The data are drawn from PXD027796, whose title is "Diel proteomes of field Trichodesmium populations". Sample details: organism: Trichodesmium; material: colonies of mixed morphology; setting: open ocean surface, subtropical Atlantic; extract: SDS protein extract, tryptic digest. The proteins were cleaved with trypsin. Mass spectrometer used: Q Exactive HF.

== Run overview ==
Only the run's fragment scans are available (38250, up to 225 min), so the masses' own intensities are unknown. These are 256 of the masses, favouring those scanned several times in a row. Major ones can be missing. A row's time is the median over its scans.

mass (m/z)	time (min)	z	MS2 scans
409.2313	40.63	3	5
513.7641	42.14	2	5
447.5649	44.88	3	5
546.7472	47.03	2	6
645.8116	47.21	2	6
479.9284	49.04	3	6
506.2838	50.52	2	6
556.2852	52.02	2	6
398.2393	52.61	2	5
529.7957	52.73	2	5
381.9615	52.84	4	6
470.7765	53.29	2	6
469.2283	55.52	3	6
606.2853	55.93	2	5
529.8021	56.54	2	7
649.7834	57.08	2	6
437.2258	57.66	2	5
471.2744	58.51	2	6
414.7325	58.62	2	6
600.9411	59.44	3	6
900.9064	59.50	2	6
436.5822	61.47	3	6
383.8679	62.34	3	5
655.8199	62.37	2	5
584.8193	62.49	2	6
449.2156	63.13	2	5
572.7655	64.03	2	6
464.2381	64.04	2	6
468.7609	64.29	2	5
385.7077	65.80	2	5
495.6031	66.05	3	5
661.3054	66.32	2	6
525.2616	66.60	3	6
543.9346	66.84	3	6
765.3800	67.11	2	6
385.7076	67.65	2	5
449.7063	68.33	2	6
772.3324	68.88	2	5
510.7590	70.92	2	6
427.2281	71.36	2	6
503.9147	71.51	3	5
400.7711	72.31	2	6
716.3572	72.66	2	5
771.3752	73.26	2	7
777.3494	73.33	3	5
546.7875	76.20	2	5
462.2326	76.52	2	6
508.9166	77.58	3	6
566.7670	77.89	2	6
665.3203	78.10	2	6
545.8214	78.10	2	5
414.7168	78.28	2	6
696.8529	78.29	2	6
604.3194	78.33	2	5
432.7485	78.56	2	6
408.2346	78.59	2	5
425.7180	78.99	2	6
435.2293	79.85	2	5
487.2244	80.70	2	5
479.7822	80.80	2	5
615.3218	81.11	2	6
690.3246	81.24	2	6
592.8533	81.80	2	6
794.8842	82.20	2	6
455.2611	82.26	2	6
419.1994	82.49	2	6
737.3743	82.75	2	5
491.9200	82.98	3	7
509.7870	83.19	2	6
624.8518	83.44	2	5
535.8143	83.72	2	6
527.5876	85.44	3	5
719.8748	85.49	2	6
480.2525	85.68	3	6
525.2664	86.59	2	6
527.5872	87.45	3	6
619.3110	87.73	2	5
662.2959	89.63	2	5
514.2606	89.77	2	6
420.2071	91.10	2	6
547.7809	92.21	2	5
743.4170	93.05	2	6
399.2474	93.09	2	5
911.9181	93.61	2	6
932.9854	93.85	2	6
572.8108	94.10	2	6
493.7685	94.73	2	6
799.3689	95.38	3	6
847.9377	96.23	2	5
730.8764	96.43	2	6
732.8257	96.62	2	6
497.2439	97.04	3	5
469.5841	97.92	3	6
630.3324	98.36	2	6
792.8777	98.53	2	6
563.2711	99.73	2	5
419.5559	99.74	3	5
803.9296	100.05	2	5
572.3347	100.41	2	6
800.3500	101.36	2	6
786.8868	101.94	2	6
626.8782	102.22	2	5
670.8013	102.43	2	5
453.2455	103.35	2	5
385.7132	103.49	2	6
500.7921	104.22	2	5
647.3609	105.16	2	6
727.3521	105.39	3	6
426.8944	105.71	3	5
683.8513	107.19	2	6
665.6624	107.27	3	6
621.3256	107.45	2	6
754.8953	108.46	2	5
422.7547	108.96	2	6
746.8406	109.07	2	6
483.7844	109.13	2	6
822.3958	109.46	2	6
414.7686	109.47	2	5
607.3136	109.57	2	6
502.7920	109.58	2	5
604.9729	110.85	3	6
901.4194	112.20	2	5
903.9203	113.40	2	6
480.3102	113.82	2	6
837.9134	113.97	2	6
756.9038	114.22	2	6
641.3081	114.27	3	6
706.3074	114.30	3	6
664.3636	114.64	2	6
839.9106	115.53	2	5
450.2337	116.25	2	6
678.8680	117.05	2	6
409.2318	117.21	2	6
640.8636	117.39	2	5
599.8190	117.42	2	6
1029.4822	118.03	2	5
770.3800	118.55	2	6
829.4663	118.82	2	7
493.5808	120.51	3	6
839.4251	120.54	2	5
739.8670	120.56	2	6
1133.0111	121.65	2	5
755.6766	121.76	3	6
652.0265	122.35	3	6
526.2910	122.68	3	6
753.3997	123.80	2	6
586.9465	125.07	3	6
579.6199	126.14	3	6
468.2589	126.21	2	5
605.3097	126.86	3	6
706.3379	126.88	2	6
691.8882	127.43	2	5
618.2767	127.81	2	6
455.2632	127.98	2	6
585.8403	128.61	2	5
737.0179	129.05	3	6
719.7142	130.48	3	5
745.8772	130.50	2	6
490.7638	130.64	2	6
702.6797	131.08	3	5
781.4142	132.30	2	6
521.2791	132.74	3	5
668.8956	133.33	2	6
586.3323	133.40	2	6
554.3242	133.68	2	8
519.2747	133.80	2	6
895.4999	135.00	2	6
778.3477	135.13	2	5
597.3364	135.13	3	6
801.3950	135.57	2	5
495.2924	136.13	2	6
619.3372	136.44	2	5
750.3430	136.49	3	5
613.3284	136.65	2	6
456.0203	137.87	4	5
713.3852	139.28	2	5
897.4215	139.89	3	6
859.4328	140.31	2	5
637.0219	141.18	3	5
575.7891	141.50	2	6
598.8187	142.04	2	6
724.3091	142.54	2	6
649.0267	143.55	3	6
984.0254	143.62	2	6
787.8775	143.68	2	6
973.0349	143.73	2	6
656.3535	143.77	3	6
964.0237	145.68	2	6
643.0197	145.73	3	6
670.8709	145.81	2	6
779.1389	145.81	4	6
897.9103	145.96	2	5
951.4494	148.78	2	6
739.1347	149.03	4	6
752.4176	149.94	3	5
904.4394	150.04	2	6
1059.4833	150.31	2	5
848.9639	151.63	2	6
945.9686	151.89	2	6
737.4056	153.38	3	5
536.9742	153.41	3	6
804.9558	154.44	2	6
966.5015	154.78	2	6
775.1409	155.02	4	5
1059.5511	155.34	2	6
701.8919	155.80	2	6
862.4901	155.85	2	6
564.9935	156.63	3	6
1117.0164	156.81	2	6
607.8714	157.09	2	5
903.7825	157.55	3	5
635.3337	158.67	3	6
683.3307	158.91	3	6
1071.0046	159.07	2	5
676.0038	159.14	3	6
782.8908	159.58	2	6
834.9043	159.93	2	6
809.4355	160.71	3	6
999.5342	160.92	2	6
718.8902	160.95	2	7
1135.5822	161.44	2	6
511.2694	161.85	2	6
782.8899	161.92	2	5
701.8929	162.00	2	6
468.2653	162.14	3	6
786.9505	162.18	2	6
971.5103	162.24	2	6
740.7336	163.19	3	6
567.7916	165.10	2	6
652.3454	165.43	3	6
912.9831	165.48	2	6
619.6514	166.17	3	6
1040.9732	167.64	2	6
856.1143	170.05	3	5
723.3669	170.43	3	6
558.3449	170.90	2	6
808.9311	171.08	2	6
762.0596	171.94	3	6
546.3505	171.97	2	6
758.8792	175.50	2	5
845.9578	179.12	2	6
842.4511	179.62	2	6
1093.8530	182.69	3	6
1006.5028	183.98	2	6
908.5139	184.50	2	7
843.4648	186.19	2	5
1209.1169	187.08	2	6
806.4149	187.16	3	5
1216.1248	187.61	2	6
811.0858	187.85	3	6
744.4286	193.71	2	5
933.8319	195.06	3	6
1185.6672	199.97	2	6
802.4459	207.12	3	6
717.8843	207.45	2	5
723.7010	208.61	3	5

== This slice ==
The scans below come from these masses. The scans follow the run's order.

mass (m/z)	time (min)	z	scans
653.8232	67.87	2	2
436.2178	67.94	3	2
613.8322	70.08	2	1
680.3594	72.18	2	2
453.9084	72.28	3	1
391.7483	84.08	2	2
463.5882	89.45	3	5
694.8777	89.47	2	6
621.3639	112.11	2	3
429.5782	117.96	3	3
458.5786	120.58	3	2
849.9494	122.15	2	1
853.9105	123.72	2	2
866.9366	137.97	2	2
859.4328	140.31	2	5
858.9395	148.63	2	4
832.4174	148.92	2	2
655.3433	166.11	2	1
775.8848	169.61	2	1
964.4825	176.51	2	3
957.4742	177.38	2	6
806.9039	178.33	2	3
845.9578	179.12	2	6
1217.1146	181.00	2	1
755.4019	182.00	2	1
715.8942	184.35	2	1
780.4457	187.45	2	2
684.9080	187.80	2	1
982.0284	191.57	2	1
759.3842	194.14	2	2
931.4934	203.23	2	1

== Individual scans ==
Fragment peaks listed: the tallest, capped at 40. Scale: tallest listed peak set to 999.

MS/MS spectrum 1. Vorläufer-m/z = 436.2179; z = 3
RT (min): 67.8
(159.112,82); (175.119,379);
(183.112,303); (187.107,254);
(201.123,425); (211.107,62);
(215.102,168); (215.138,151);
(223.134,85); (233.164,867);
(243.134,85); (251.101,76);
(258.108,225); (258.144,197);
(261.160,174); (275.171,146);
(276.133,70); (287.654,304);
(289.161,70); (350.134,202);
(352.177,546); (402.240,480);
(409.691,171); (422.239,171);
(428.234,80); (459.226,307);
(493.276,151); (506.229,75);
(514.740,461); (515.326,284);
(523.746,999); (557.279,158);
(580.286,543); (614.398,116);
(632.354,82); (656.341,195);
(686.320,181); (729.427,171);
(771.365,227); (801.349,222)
Ion assignments: {"175.119": "y1+ +R", "289.161": "y2+ +N", "223.134": "y3++ +R", "287.654": "y4++ +E", "352.177": "y5++ +E", "409.691": "y6++ +D", "459.226": "y7++ +V", "523.746": "y8++ +E", "580.286": "y9++ +L", "261.160": "b2+ +FL", "428.234": "y3-NH3+", "557.279": "y4-NH3+", "686.320": "y5-NH3+", "801.349": "y6-NH3+", "514.740": "y8-H2O++", "233.164": "a2+", "187.107": "internal-VD-CO", "215.102": "internal-VD", "215.138": "internal-LE-CO", "243.134": "internal-LE"}
Shortlist:
1. FLEVDEERNR (confidence 0.99)

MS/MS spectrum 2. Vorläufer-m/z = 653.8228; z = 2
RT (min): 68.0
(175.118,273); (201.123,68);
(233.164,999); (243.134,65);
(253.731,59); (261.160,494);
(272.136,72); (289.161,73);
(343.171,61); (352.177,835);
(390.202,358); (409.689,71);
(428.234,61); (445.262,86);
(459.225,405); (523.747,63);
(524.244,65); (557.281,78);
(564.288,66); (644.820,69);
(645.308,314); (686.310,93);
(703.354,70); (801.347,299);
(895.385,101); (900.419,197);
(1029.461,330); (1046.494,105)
The same neutral mass as scan 1, at another charge and at about the same time. Shared peaks include that scan's b2+, y1+, y2+, y5++, y6++, y7++ and y8++.
Ion assignments: {"175.118": "y1+ +R", "289.161": "y2+ +N", "445.262": "y3+ +R", "703.354": "y5+ +EE", "352.177": "y5++", "409.689": "y6++ +D", "459.225": "y7++ +V", "1046.494": "y8+ +E", "523.747": "y8++", "261.160": "b2+ +FL", "390.202": "b3+ +E", "272.136": "y2-NH3+", "428.234": "y3-NH3+", "557.281": "y4-NH3+", "343.171": "y5-H2O++", "801.347": "y6-NH3+", "900.419": "y7-NH3+", "1029.461": "y8-NH3+", "233.164": "a2+", "644.820": "p-H2O++", "645.308": "p-NH3++", "243.134": "internal-LE", "524.244": "y8++ M+1"}
Shortlist:
1. FLEVDEERNR (confidence 0.99)

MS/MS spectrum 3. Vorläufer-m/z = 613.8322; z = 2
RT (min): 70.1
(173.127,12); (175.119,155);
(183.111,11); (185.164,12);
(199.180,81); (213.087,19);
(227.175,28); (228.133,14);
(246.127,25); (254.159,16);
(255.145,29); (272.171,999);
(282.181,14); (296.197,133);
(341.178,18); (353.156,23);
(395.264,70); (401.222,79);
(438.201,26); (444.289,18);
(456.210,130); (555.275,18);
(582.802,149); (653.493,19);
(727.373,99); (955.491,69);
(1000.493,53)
Ion assignments: none
Shortlist: none found

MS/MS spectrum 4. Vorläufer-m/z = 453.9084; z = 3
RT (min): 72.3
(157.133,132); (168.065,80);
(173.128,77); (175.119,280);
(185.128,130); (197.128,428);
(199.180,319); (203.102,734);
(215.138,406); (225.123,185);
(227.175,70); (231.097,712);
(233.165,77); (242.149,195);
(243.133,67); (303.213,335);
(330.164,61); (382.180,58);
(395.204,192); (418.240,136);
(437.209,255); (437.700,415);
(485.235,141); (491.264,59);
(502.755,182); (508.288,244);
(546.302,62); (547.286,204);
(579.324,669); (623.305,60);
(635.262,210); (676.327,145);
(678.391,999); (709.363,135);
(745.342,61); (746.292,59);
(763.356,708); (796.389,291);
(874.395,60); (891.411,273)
Ion assignments: {"303.213": "y2+ +RK", "418.240": "y3+ +D", "547.286": "y4+ +E", "676.327": "y5+ +E", "763.356": "y6+ +S", "382.180": "y6++", "891.411": "y7+ +Q", "502.755": "y8++ +L", "243.133": "b2+ +EL", "745.342": "y6-H2O+", "874.395": "y7-NH3+", "437.209": "y7-H2O++", "437.700": "y7-NH3++", "225.123": "b2-H2O+", "215.138": "a2+"}
Shortlist:
1. ELLLQSEEDRK (confidence 0.99)

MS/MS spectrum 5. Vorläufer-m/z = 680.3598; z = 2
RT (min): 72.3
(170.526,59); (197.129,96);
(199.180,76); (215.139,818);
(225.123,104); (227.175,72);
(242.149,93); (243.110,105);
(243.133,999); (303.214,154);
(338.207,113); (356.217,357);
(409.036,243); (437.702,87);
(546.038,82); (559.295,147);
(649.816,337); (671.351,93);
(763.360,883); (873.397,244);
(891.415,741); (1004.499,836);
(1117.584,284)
Same neutral mass as scan 4, at another charge and at about the same time. Recurring here: that scan's b2+, y2+, y6+ and y7+.
Ion assignments: {"303.214": "y2+ +RK", "763.360": "y6+", "891.415": "y7+ +Q", "1004.499": "y8+ +L", "1117.584": "y9+ +L", "559.295": "y9++", "243.133": "b2+ +EL", "356.217": "b3+ +L", "873.397": "y7-H2O+", "437.702": "y7-NH3++", "225.123": "b2-H2O+", "338.207": "b3-H2O+", "215.139": "a2+", "671.351": "p-H2O++", "199.180": "internal-LL-CO", "227.175": "internal-LL", "242.149": "internal-LQ"}
Shortlist:
1. ELLLQSEEDRK (confidence 0.99)

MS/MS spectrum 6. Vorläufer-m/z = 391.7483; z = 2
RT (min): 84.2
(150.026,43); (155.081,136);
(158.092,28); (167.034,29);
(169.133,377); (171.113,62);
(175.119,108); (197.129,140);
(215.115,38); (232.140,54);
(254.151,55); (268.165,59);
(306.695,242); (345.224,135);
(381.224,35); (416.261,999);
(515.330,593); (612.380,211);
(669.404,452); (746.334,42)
Ion assignments: {"175.119": "y1+ +R", "232.140": "y2+ +G", "345.224": "y3+ +L", "416.261": "y4+ +A", "515.330": "y5+ +V", "612.380": "y6+ +P", "306.695": "y6++", "669.404": "y7+ +G", "171.113": "b2+ +LG", "268.165": "b3+ +P", "158.092": "y1-NH3+", "215.115": "y2-NH3+", "155.081": "internal-GP", "169.133": "internal-PV-CO", "197.129": "internal-PV", "254.151": "internal-GPV"}
Shortlist:
1. LGPVALGR (confidence 0.99)

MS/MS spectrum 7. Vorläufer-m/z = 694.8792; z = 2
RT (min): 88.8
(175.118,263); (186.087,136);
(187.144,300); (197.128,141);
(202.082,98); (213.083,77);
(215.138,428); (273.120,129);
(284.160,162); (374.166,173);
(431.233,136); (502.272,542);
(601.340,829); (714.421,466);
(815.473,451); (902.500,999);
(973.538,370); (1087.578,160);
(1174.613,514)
Ion assignments: {"175.118": "y1+ +R", "431.233": "y4+ +NAA", "502.272": "y5+ +A", "601.340": "y6+ +V", "714.421": "y7+ +I", "815.473": "y8+ +T", "902.500": "y9+ +S", "973.538": "y10+ +A", "1087.578": "y11+ +N", "1174.613": "y12+ +S", "215.138": "b2+ +IT", "197.128": "b2-H2O+", "284.160": "b3-H2O+", "187.144": "a2+", "186.087": "internal-NA", "202.082": "internal-SN", "273.120": "internal-SNA", "374.166": "internal-TSNA"}
Shortlist:
1. ITSNASTIVANAAR (confidence 0.99)

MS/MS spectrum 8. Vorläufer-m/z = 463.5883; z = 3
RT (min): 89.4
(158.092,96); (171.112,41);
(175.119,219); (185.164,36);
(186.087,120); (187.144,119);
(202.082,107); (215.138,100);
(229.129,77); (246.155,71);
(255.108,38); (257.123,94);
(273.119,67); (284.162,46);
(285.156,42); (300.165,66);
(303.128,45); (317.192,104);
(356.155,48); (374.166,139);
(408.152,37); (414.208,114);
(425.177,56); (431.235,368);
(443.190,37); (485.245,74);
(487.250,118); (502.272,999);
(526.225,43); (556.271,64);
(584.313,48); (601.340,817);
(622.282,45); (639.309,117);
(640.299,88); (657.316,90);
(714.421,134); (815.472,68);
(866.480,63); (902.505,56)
The same neutral mass as scan 7, in a different charge state. The peaks in common include that scan's b2+, y1+, y4+, y5+, y6+, y7+, y8+ and y9+.
Ion assignments: {"175.119": "y1+ +R", "246.155": "y2+ +A", "317.192": "y3+ +A", "431.235": "y4+ +N", "502.272": "y5+ +A", "601.340": "y6+ +V", "714.421": "y7+ +I", "815.472": "y8+ +T", "902.505": "y9+ +S", "215.138": "b2+ +IT", "487.250": "b5+ +SNA", "158.092": "y1-NH3+", "229.129": "y2-NH3+", "300.165": "y3-NH3+", "414.208": "y4-NH3+", "485.245": "y5-NH3+", "584.313": "y6-NH3+", "284.162": "b3-H2O+", "556.271": "b6-H2O+", "657.316": "b7-H2O+", "187.144": "a2+", "171.112": "internal-VA", "186.087": "internal-NA", "202.082": "internal-SN", "255.108": "internal-SNA-H2O", "257.123": "internal-ANA", "273.119": "internal-SNA", "285.156": "internal-VAN", "303.128": "internal-TSN", "374.166": "internal-TSNA"}
Shortlist:
1. ITSNASTIVANAAR (confidence 0.99)

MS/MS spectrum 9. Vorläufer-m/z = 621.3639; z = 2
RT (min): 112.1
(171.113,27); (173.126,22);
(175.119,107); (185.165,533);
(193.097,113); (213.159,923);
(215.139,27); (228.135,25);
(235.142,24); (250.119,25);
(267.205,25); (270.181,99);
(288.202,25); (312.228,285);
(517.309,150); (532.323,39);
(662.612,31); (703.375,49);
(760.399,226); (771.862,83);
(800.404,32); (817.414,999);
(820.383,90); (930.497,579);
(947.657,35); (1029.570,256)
Ion assignments: {"175.119": "y1+ +R", "288.202": "y2+ +I", "517.309": "y5+ +GAT", "703.375": "y7+ +GE", "760.399": "y8+ +G", "817.414": "y9+ +G", "930.497": "y10+ +L", "1029.570": "y11+ +V", "213.159": "b2+ +VL", "312.228": "b3+ +V", "185.165": "a2+", "171.113": "internal-LG", "215.139": "internal-TI", "228.135": "internal-LGG", "270.181": "internal-VLG"}
Shortlist:
1. VLVLGGGEGATIR (confidence 0.99)

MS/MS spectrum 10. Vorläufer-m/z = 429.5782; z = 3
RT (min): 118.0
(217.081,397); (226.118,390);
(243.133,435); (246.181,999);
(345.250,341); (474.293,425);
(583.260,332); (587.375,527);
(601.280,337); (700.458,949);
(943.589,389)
Ion assignments: {"246.181": "y2+ +VK", "345.250": "y3+ +V", "474.293": "y4+ +E", "587.375": "y5+ +L", "700.458": "y6+ +L", "943.589": "y8+ +DK", "243.133": "internal-LE"}
Shortlist:
1. VDEDKLLEVVK (confidence 0.99)

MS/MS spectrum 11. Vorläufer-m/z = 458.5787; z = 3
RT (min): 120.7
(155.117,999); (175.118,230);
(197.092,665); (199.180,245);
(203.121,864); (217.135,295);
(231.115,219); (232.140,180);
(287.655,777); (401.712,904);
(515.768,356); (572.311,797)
Ion assignments: {"175.118": "y1+ +R", "232.140": "y2+ +G", "287.655": "y5++ +ADR", "401.712": "y7++ +LD", "515.768": "y9++ +ID", "231.115": "b2+ +VM", "572.311": "b5+ +IID", "203.121": "a2+"}
Shortlist:
1. VMIIDLDADRGR (confidence 0.99)

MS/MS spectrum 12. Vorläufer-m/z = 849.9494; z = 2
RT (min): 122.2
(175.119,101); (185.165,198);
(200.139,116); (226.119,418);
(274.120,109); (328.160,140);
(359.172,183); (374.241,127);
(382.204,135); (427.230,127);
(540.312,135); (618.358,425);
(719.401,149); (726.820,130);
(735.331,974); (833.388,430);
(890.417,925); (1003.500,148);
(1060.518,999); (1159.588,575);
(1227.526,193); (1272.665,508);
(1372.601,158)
Ion assignments: {"175.119": "y1+ +R", "833.388": "y8+", "890.417": "y9+ +G", "1003.500": "y10+ +I", "1060.518": "y11+ +G", "1159.588": "y12+ +V", "1272.665": "y13+ +L", "328.160": "b5+", "427.230": "b6+ +V", "540.312": "b7+ +L", "226.119": "internal-PGA"}
Shortlist:
1. AGAAGVLVGIGPGAAC[+71.0371]TSR (confidence 0.35)

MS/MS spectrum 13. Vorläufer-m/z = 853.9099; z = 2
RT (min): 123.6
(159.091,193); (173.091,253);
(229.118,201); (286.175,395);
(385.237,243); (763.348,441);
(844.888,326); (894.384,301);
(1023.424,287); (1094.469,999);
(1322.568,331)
Ion assignments: {"763.348": "y7+", "894.384": "y8+ +M", "1023.424": "y9+ +E", "1094.469": "y10+ +A", "1322.568": "y12+ +EV", "173.091": "b2+ +TA", "286.175": "b3+ +I", "385.237": "b4+ +V", "844.888": "p-H2O++", "229.118": "internal-VE"}
Shortlist:
1. TAIVEVAEMGGTC[+57.0215]VNR (confidence 0.90)

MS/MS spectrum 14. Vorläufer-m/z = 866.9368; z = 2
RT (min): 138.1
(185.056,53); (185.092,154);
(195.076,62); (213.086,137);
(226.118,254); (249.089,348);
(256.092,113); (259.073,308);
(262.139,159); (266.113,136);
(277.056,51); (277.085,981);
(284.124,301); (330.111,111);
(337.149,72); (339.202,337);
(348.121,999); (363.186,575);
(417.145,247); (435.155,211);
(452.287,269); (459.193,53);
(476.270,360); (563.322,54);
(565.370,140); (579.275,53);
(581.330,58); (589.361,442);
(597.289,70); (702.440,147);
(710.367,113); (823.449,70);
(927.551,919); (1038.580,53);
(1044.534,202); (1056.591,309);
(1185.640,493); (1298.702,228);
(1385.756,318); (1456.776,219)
Ion assignments: {"262.139": "y2+ +DK", "363.186": "y3+ +T", "476.270": "y4+ +I", "589.361": "y5+ +L", "702.440": "y6+ +I", "927.551": "y8+ +PQ", "1056.591": "y9+ +E", "1185.640": "y10+ +E", "1298.702": "y11+ +L", "1385.756": "y12+ +S", "1456.776": "y13+ +A", "277.085": "b2+ +M[+15.9949]E", "348.121": "b3+ +A", "435.155": "b4+ +S", "1038.580": "y9-H2O+", "213.086": "b2-CH4SO+", "259.073": "b2-H2O+", "284.124": "b3-CH4SO+", "330.111": "b3-H2O+", "417.145": "b4-H2O+", "249.089": "a2+", "226.118": "internal-PQ", "339.202": "internal-PQI", "452.287": "internal-PQIL", "565.370": "internal-PQILI"}
Shortlist:
1. M[+15.9949]EASLEEPQILITDK (confidence 0.99)

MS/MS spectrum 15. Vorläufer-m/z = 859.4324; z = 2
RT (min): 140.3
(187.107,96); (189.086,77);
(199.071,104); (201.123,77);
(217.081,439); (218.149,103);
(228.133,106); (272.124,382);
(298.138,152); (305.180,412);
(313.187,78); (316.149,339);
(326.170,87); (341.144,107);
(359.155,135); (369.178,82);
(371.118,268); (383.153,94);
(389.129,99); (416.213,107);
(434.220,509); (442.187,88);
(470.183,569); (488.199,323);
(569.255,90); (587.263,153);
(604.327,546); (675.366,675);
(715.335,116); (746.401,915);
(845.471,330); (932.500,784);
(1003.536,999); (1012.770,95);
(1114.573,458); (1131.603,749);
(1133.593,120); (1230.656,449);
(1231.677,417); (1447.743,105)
Ion assignments: {"218.149": "y2+ +AK", "305.180": "y3+ +S", "434.220": "y4+ +E", "604.327": "y6+ +GI", "675.366": "y7+ +A", "746.401": "y8+ +A", "845.471": "y9+ +V", "932.500": "y10+ +S", "1003.536": "y11+ +A", "1131.603": "y12+ +Q", "1230.656": "y13+ +V", "272.124": "b3+ +GDV", "359.155": "b4+ +S", "488.199": "b5+ +E", "587.263": "b6+ +V", "201.123": "y2-NH3+", "416.213": "y4-H2O+", "1114.573": "y12-NH3+", "341.144": "b4-H2O+", "470.183": "b5-H2O+", "569.255": "b6-H2O+", "187.107": "internal-VS", "189.086": "internal-SE-CO", "199.071": "internal-SE-H2O", "217.081": "internal-SE", "228.133": "internal-VQ", "298.138": "internal-VSE-H2O", "313.187": "internal-AAGI", "316.149": "internal-VSE"}
Shortlist:
1. GDVSEVQASVAAGIESAK (confidence 0.99)

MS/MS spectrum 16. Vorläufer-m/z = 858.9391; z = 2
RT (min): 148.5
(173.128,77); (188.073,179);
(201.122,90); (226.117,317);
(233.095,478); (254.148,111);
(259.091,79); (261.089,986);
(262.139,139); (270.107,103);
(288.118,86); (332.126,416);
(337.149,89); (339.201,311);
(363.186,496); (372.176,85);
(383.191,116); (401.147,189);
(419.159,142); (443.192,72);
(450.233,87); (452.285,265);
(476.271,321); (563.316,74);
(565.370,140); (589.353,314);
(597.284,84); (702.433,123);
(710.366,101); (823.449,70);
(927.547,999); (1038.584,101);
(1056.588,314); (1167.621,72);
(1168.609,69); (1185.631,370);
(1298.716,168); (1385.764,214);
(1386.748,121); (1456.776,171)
Relative to scan 14, this peptide measures about 16.00 Da lighter. Recurring here: scan 14's y4+, y5+, y6+, y8+, y9+, y10+, y11+ and y13+. Moved by the same mass: scan 14's b2+ to 261.089, b3+ to 332.126, b4+ to 419.159.
Ion assignments: {"262.139": "y2+ +DK", "363.186": "y3+ +T", "476.271": "y4+ +I", "589.353": "y5+ +L", "702.433": "y6+ +I", "927.547": "y8+ +PQ", "1056.588": "y9+ +E", "1185.631": "y10+ +E", "1298.716": "y11+ +L", "1456.776": "y13+ +AS", "261.089": "b2+ +ME", "332.126": "b3+ +A", "419.159": "b4+ +S", "1038.584": "y9-H2O+", "1167.621": "y10-H2O+", "1168.609": "y10-NH3+", "401.147": "b4-H2O+", "233.095": "a2+", "173.128": "internal-SL-CO", "201.122": "internal-SL", "226.117": "internal-PQ", "259.091": "internal-EE", "270.107": "internal-EAS-H2O", "288.118": "internal-EAS", "339.201": "internal-PQI", "372.176": "internal-LEE", "452.285": "internal-PQIL", "565.370": "internal-PQILI"}
Shortlist:
1. MEASLEEPQILITDK (confidence 0.99)

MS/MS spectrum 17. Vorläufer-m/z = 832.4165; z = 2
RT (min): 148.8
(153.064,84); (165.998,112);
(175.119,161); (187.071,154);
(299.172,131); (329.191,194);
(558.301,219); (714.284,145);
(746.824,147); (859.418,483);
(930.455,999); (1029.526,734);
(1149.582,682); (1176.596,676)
Ion assignments: {"175.119": "y1+ +R", "329.191": "y3+ +PG", "558.301": "y5+ +QT", "859.418": "y8+ +SVD", "930.455": "y9+ +A", "1029.526": "y10+ +V", "1176.596": "y11+ +F", "187.071": "b2+ +EG"}
Shortlist:
1. EGLSTFVASVDQTPGR (confidence 0.99)

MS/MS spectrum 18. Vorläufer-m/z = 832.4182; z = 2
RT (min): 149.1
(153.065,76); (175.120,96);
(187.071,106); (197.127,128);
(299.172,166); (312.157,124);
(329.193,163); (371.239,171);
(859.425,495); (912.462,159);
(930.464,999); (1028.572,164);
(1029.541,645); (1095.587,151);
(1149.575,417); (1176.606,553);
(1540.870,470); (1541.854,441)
Same precursor as scan 17 and at about the same time. Recurring here: scan 17's b2+, y1+, y3+, y8+, y9+, y10+ and y11+.
Ion assignments: {"175.120": "y1+ +R", "329.193": "y3+ +PG", "859.425": "y8+", "930.464": "y9+ +A", "1029.541": "y10+ +V", "1176.606": "y11+ +F", "187.071": "b2+ +EG", "912.462": "y9-H2O+"}
Shortlist:
1. EGLSTFVASVDQTPGR (confidence 0.90)

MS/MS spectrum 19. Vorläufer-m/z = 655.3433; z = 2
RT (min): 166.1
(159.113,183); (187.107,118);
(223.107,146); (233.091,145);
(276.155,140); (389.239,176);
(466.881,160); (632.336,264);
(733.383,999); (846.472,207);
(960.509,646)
Ion assignments: {"276.155": "y2+ +EK", "389.239": "y3+ +L", "632.336": "y5+ +GW", "733.383": "y6+ +T", "846.472": "y7+ +L", "960.509": "y8+ +N", "187.107": "b2+ +VS", "159.113": "a2+"}
Shortlist:
1. VSYNLTGWLEK (confidence 0.60)
2. VSYNITGWLEK (confidence 0.40)

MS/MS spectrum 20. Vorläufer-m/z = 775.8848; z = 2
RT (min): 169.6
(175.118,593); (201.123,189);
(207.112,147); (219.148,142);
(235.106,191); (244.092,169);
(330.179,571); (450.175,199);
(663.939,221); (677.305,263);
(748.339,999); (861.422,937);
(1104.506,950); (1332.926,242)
Ion assignments: {"175.118": "y1+ +R", "450.175": "y3+ +C[+57.0215]D", "677.305": "y5+ +NI", "748.339": "y6+ +A", "861.422": "y7+ +I", "1104.506": "y9+ +NE", "201.123": "b2+ +IS", "330.179": "b3-H2O+", "207.112": "internal-SF-CO", "235.106": "internal-SF", "244.092": "internal-NE"}
Shortlist:
1. ISFVNEIANIC[+57.0215]DR (confidence 0.99)

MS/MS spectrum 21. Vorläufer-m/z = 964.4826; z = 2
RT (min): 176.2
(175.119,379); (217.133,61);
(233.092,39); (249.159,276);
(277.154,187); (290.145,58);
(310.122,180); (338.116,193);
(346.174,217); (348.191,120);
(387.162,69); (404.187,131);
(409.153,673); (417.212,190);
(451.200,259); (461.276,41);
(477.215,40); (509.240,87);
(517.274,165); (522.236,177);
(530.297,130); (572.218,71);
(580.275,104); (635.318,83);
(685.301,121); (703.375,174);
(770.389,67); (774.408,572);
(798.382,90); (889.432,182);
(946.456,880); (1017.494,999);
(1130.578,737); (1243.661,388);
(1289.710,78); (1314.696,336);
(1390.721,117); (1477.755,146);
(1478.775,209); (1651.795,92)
Ion assignments: {"175.119": "y1+ +R", "290.145": "y2+ +D", "404.187": "y3+ +N", "517.274": "y4+ +L", "703.375": "y6+ +SV", "774.408": "y7+ +A", "889.432": "y8+ +D", "946.456": "y9+ +G", "1017.494": "y10+ +A", "1130.578": "y11+ +L", "1243.661": "y12+ +L", "1314.696": "y13+ +A", "1477.755": "y14+ +Y", "1651.795": "y15+ +C[+71.0371]", "277.154": "b2+ +YI", "451.200": "b3+ +C[+71.0371]", "685.301": "b5+ +YA", "798.382": "b6+ +L", "387.162": "y3-NH3+", "249.159": "a2+", "770.389": "a6+", "310.122": "internal-C[+71.0371]Y-CO", "338.116": "internal-C[+71.0371]Y", "348.191": "internal-YAL", "409.153": "internal-C[+71.0371]YA", "461.276": "internal-YALL", "522.236": "internal-IC[+71.0371]YA"}
Shortlist:
1. YIC[+71.0371]YALLAGDASVLNDR (confidence 0.90)

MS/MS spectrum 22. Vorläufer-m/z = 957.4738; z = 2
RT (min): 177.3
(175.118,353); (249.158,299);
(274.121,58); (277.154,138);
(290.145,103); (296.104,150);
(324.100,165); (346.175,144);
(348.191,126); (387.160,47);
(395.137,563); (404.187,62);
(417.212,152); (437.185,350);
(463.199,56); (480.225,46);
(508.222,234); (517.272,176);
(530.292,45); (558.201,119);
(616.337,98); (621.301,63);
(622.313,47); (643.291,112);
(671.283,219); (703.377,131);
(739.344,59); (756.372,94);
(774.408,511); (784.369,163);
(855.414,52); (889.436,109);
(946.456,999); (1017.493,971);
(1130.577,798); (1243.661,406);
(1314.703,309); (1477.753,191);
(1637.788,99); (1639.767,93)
Compared with scan 21, the neutral mass is about 14.02 Da lighter. The peaks in common include scan 21's y7+, y8+, y9+, y10+, y11+, y12+, y13+ and y14+. Moved by the same mass: that scan's b3+ to 437.185, b5+ to 671.283, b6+ to 784.369, y15+ to 1637.788.
Ion assignments: {"175.118": "y1+ +R", "290.145": "y2+ +D", "404.187": "y3+ +N", "517.272": "y4+ +L", "616.337": "y5+ +V", "703.377": "y6+ +S", "774.408": "y7+ +A", "889.436": "y8+ +D", "946.456": "y9+ +G", "1017.493": "y10+ +A", "1130.577": "y11+ +L", "1243.661": "y12+ +L", "1314.703": "y13+ +A", "1477.753": "y14+ +Y", "1637.788": "y15+ +C[+57.0215]", "277.154": "b2+ +YI", "437.185": "b3+ +C[+57.0215]", "671.283": "b5+ +YA", "784.369": "b6+ +L", "387.160": "y3-NH3+", "249.158": "a2+", "643.291": "a5+", "756.372": "a6+", "274.121": "internal-IC[+57.0215]", "296.104": "internal-C[+57.0215]Y-CO", "324.100": "internal-C[+57.0215]Y", "348.191": "internal-YAL", "395.137": "internal-C[+57.0215]YA", "508.222": "internal-IC[+57.0215]YA"}
Shortlist:
1. YIC[+57.0215]YALLAGDASVLNDR (confidence 0.99)

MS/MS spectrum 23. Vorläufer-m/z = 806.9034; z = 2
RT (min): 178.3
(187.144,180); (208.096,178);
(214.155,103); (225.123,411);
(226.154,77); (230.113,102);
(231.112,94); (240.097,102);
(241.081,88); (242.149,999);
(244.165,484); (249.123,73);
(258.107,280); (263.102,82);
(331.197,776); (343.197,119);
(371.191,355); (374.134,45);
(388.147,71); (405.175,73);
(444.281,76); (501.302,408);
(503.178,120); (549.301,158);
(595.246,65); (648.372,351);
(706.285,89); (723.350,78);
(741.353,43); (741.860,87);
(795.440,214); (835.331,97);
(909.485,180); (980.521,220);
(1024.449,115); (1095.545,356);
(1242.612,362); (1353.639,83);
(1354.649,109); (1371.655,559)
Ion assignments: none
Shortlist: no confident match

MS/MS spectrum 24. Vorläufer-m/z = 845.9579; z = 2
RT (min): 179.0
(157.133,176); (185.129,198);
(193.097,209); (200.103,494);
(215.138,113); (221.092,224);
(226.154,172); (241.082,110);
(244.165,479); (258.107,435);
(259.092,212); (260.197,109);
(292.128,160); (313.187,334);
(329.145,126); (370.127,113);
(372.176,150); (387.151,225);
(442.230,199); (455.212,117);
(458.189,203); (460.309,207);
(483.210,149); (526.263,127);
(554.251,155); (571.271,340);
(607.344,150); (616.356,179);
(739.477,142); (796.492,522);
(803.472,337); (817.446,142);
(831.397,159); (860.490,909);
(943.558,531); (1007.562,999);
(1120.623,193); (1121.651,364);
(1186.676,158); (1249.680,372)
Ion assignments: {"260.197": "y2+ +IK", "460.309": "y4+ +SI", "607.344": "y5+ +M[+15.9949]", "803.472": "y7+ +PV", "860.490": "y8+ +G", "1007.562": "y9+ +F", "1120.623": "y10+ +I", "1249.680": "y11+ +E", "185.129": "b2+ +IA", "313.187": "b3+ +Q", "442.230": "b4+ +E", "571.271": "b5+ +E", "796.492": "y8-CH4SO+", "943.558": "y9-CH4SO+", "554.251": "b5-NH3+", "157.133": "a2+", "200.103": "internal-AQ", "241.082": "internal-EE-H2O", "258.107": "internal-QE", "259.092": "internal-EE", "329.145": "internal-AQE", "372.176": "internal-EEI", "387.151": "internal-QEE", "458.189": "internal-AQEE"}
Shortlist:
1. IAQEEIFGPVM[+15.9949]SIIK (confidence 0.99)

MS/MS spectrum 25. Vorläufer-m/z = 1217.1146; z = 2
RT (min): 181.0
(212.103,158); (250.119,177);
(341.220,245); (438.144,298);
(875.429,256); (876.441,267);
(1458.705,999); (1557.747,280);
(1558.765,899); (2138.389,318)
Ion assignments: {"875.429": "y8+", "1458.705": "y15+", "1557.747": "y16+ +V", "341.220": "b3+ +LIN", "1558.765": "b15+", "876.441": "y18-H2O++"}
Shortlist:
1. LINYC[+57.0215]LVVGGTGPVDEW[+15.9949]GIAGAR (confidence 0.35)

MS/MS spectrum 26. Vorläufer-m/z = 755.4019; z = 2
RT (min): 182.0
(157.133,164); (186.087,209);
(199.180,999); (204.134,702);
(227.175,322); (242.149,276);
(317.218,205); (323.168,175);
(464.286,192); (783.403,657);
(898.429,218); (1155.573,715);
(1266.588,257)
Ion assignments: {"204.134": "y2+ +GK", "317.218": "y3+ +I", "464.286": "y4+ +F", "783.403": "y7+ +GFD", "898.429": "y8+ +D", "1155.573": "y11+ +GSL", "227.175": "b2+ +LL", "1266.588": "y12-NH3+", "199.180": "a2+", "186.087": "internal-QG", "242.149": "internal-LQ"}
Shortlist:
1. LLQGSLDGFDFIGK (confidence 0.99)

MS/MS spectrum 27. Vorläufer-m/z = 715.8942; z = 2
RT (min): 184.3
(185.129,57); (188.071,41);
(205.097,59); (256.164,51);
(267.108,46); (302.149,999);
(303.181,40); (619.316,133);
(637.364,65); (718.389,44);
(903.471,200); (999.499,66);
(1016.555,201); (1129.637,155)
Ion assignments: {"205.097": "y1+ +W", "302.149": "y2+ +P", "267.108": "b2+ +HE", "619.316": "b6+", "718.389": "b7+ +V", "903.471": "b9+ +GQ", "1016.555": "b10+ +I", "1129.637": "b11+ +I", "256.164": "internal-VGV"}
Shortlist:
1. HEPVGVVGQIIPW (confidence 0.99)

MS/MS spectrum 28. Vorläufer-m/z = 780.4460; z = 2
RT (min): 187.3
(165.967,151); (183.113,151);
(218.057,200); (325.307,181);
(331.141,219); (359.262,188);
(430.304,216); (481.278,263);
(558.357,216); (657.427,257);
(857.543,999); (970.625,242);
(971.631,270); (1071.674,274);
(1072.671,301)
Ion assignments: {"359.262": "y3+ +LVK", "430.304": "y4+ +A", "558.357": "y5+ +Q", "657.427": "y6+ +V", "857.543": "y8+ +SL", "970.625": "y9+ +L", "1071.674": "y10+ +T", "331.141": "b3+ +LGC[+57.0215]", "218.057": "internal-GC[+57.0215]", "971.631": "y9+ M+1", "1072.671": "y10+ M+1"}
Shortlist:
1. LGC[+57.0215]GTTLSLVQALVK (confidence 0.99)

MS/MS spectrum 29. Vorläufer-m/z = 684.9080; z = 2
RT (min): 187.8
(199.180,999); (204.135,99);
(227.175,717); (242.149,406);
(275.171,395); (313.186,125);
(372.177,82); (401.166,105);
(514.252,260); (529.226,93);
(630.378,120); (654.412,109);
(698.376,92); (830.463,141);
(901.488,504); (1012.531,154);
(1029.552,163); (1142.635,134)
Ion assignments: {"204.135": "y2+ +GK", "275.171": "y3+ +A", "630.378": "y6+ +EII", "830.463": "y8+ +AE", "901.488": "y9+ +A", "1029.552": "y10+ +Q", "1142.635": "y11+ +I", "227.175": "b2+ +LI", "1012.531": "y10-NH3+", "199.180": "a2+", "242.149": "internal-IQ", "313.186": "internal-IQA", "372.177": "internal-EEI", "401.166": "internal-AAEE"}
Shortlist:
1. LIIQAAEEIIAGK (confidence 0.99)

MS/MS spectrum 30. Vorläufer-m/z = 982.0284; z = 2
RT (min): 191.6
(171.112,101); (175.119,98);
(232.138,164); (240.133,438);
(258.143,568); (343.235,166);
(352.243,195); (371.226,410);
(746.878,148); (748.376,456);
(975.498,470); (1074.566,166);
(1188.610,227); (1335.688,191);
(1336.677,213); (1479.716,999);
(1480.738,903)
Ion assignments: {"175.119": "y1+ +R", "232.138": "y2+ +G", "748.376": "y7+", "975.498": "y9+ +NI", "1074.566": "y10+ +V", "1188.610": "y11+ +N", "1335.688": "y12+ +F", "1479.716": "y14+ +GS", "171.112": "b2+ +IG", "258.143": "b3+ +S", "371.226": "b4+ +L", "240.133": "b3-H2O+"}
Shortlist:
1. IGSLLGSFNVNIASMQVGR (confidence 0.80)
2. LGSLLGSFNVNIASMQVGR (confidence 0.15)

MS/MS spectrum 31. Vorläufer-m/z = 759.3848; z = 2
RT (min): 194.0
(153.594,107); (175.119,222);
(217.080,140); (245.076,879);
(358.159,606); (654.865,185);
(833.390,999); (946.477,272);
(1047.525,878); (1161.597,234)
Ion assignments: {"175.119": "y1+ +R", "833.390": "y6+", "946.477": "y7+ +I", "1047.525": "y8+ +T", "245.076": "b2+ +ED", "358.159": "b3+ +L", "217.080": "a2+"}
Shortlist:
1. EDLLTIYNAFYR (confidence 0.99)

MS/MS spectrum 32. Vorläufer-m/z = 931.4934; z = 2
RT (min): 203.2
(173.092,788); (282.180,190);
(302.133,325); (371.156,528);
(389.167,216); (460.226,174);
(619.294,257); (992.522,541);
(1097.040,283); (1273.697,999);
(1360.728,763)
Ion assignments: {"619.294": "y5+", "992.522": "y8+ +LFI", "1273.697": "y11+ +PAI", "1360.728": "y12+ +S", "173.092": "b2+ +TA", "302.133": "b3+ +E", "389.167": "b4+ +S", "371.156": "b4-H2O+", "282.180": "internal-PAI"}
Shortlist:
1. TAESISPAILFIDELDK (confidence 0.90)

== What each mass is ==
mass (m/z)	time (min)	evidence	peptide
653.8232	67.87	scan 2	FLEVDEERNR
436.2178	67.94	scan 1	FLEVDEERNR
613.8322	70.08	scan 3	unknown
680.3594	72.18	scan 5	ELLLQSEEDRK
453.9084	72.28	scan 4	ELLLQSEEDRK
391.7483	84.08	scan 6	LGPVALGR
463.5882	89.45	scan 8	ITSNASTIVANAAR
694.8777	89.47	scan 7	ITSNASTIVANAAR
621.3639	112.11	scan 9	VLVLGGGEGATIR
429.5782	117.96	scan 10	VDEDKLLEVVK
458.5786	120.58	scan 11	VMIIDLDADRGR
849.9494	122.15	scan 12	AGAAGVLVGIGPGAAC[+71.0371]TSR (only a guess)
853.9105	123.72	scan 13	TAIVEVAEMGGTC[+57.0215]VNR
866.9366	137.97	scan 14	M[+15.9949]EASLEEPQILITDK
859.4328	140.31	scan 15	GDVSEVQASVAAGIESAK
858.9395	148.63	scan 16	MEASLEEPQILITDK
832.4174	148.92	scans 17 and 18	EGLSTFVASVDQTPGR
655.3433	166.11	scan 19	VSYNLTGWLEK (I or L uncertain)
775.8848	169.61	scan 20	ISFVNEIANIC[+57.0215]DR
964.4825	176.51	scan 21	YIC[+71.0371]YALLAGDASVLNDR
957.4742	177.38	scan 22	YIC[+57.0215]YALLAGDASVLNDR
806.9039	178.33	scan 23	unknown
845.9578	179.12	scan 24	IAQEEIFGPVM[+15.9949]SIIK
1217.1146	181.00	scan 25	LINYC[+57.0215]LVVGGTGPVDEW[+15.9949]GIAGAR (only a guess)
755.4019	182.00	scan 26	LLQGSLDGFDFIGK
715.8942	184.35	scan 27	HEPVGVVGQIIPW
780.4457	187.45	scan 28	LGC[+57.0215]GTTLSLVQALVK
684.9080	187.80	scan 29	LIIQAAEEIIAGK
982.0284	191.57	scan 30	IGSLLGSFNVNIASMQVGR (I or L uncertain)
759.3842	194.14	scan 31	EDLLTIYNAFYR
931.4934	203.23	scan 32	TAESISPAILFIDELDK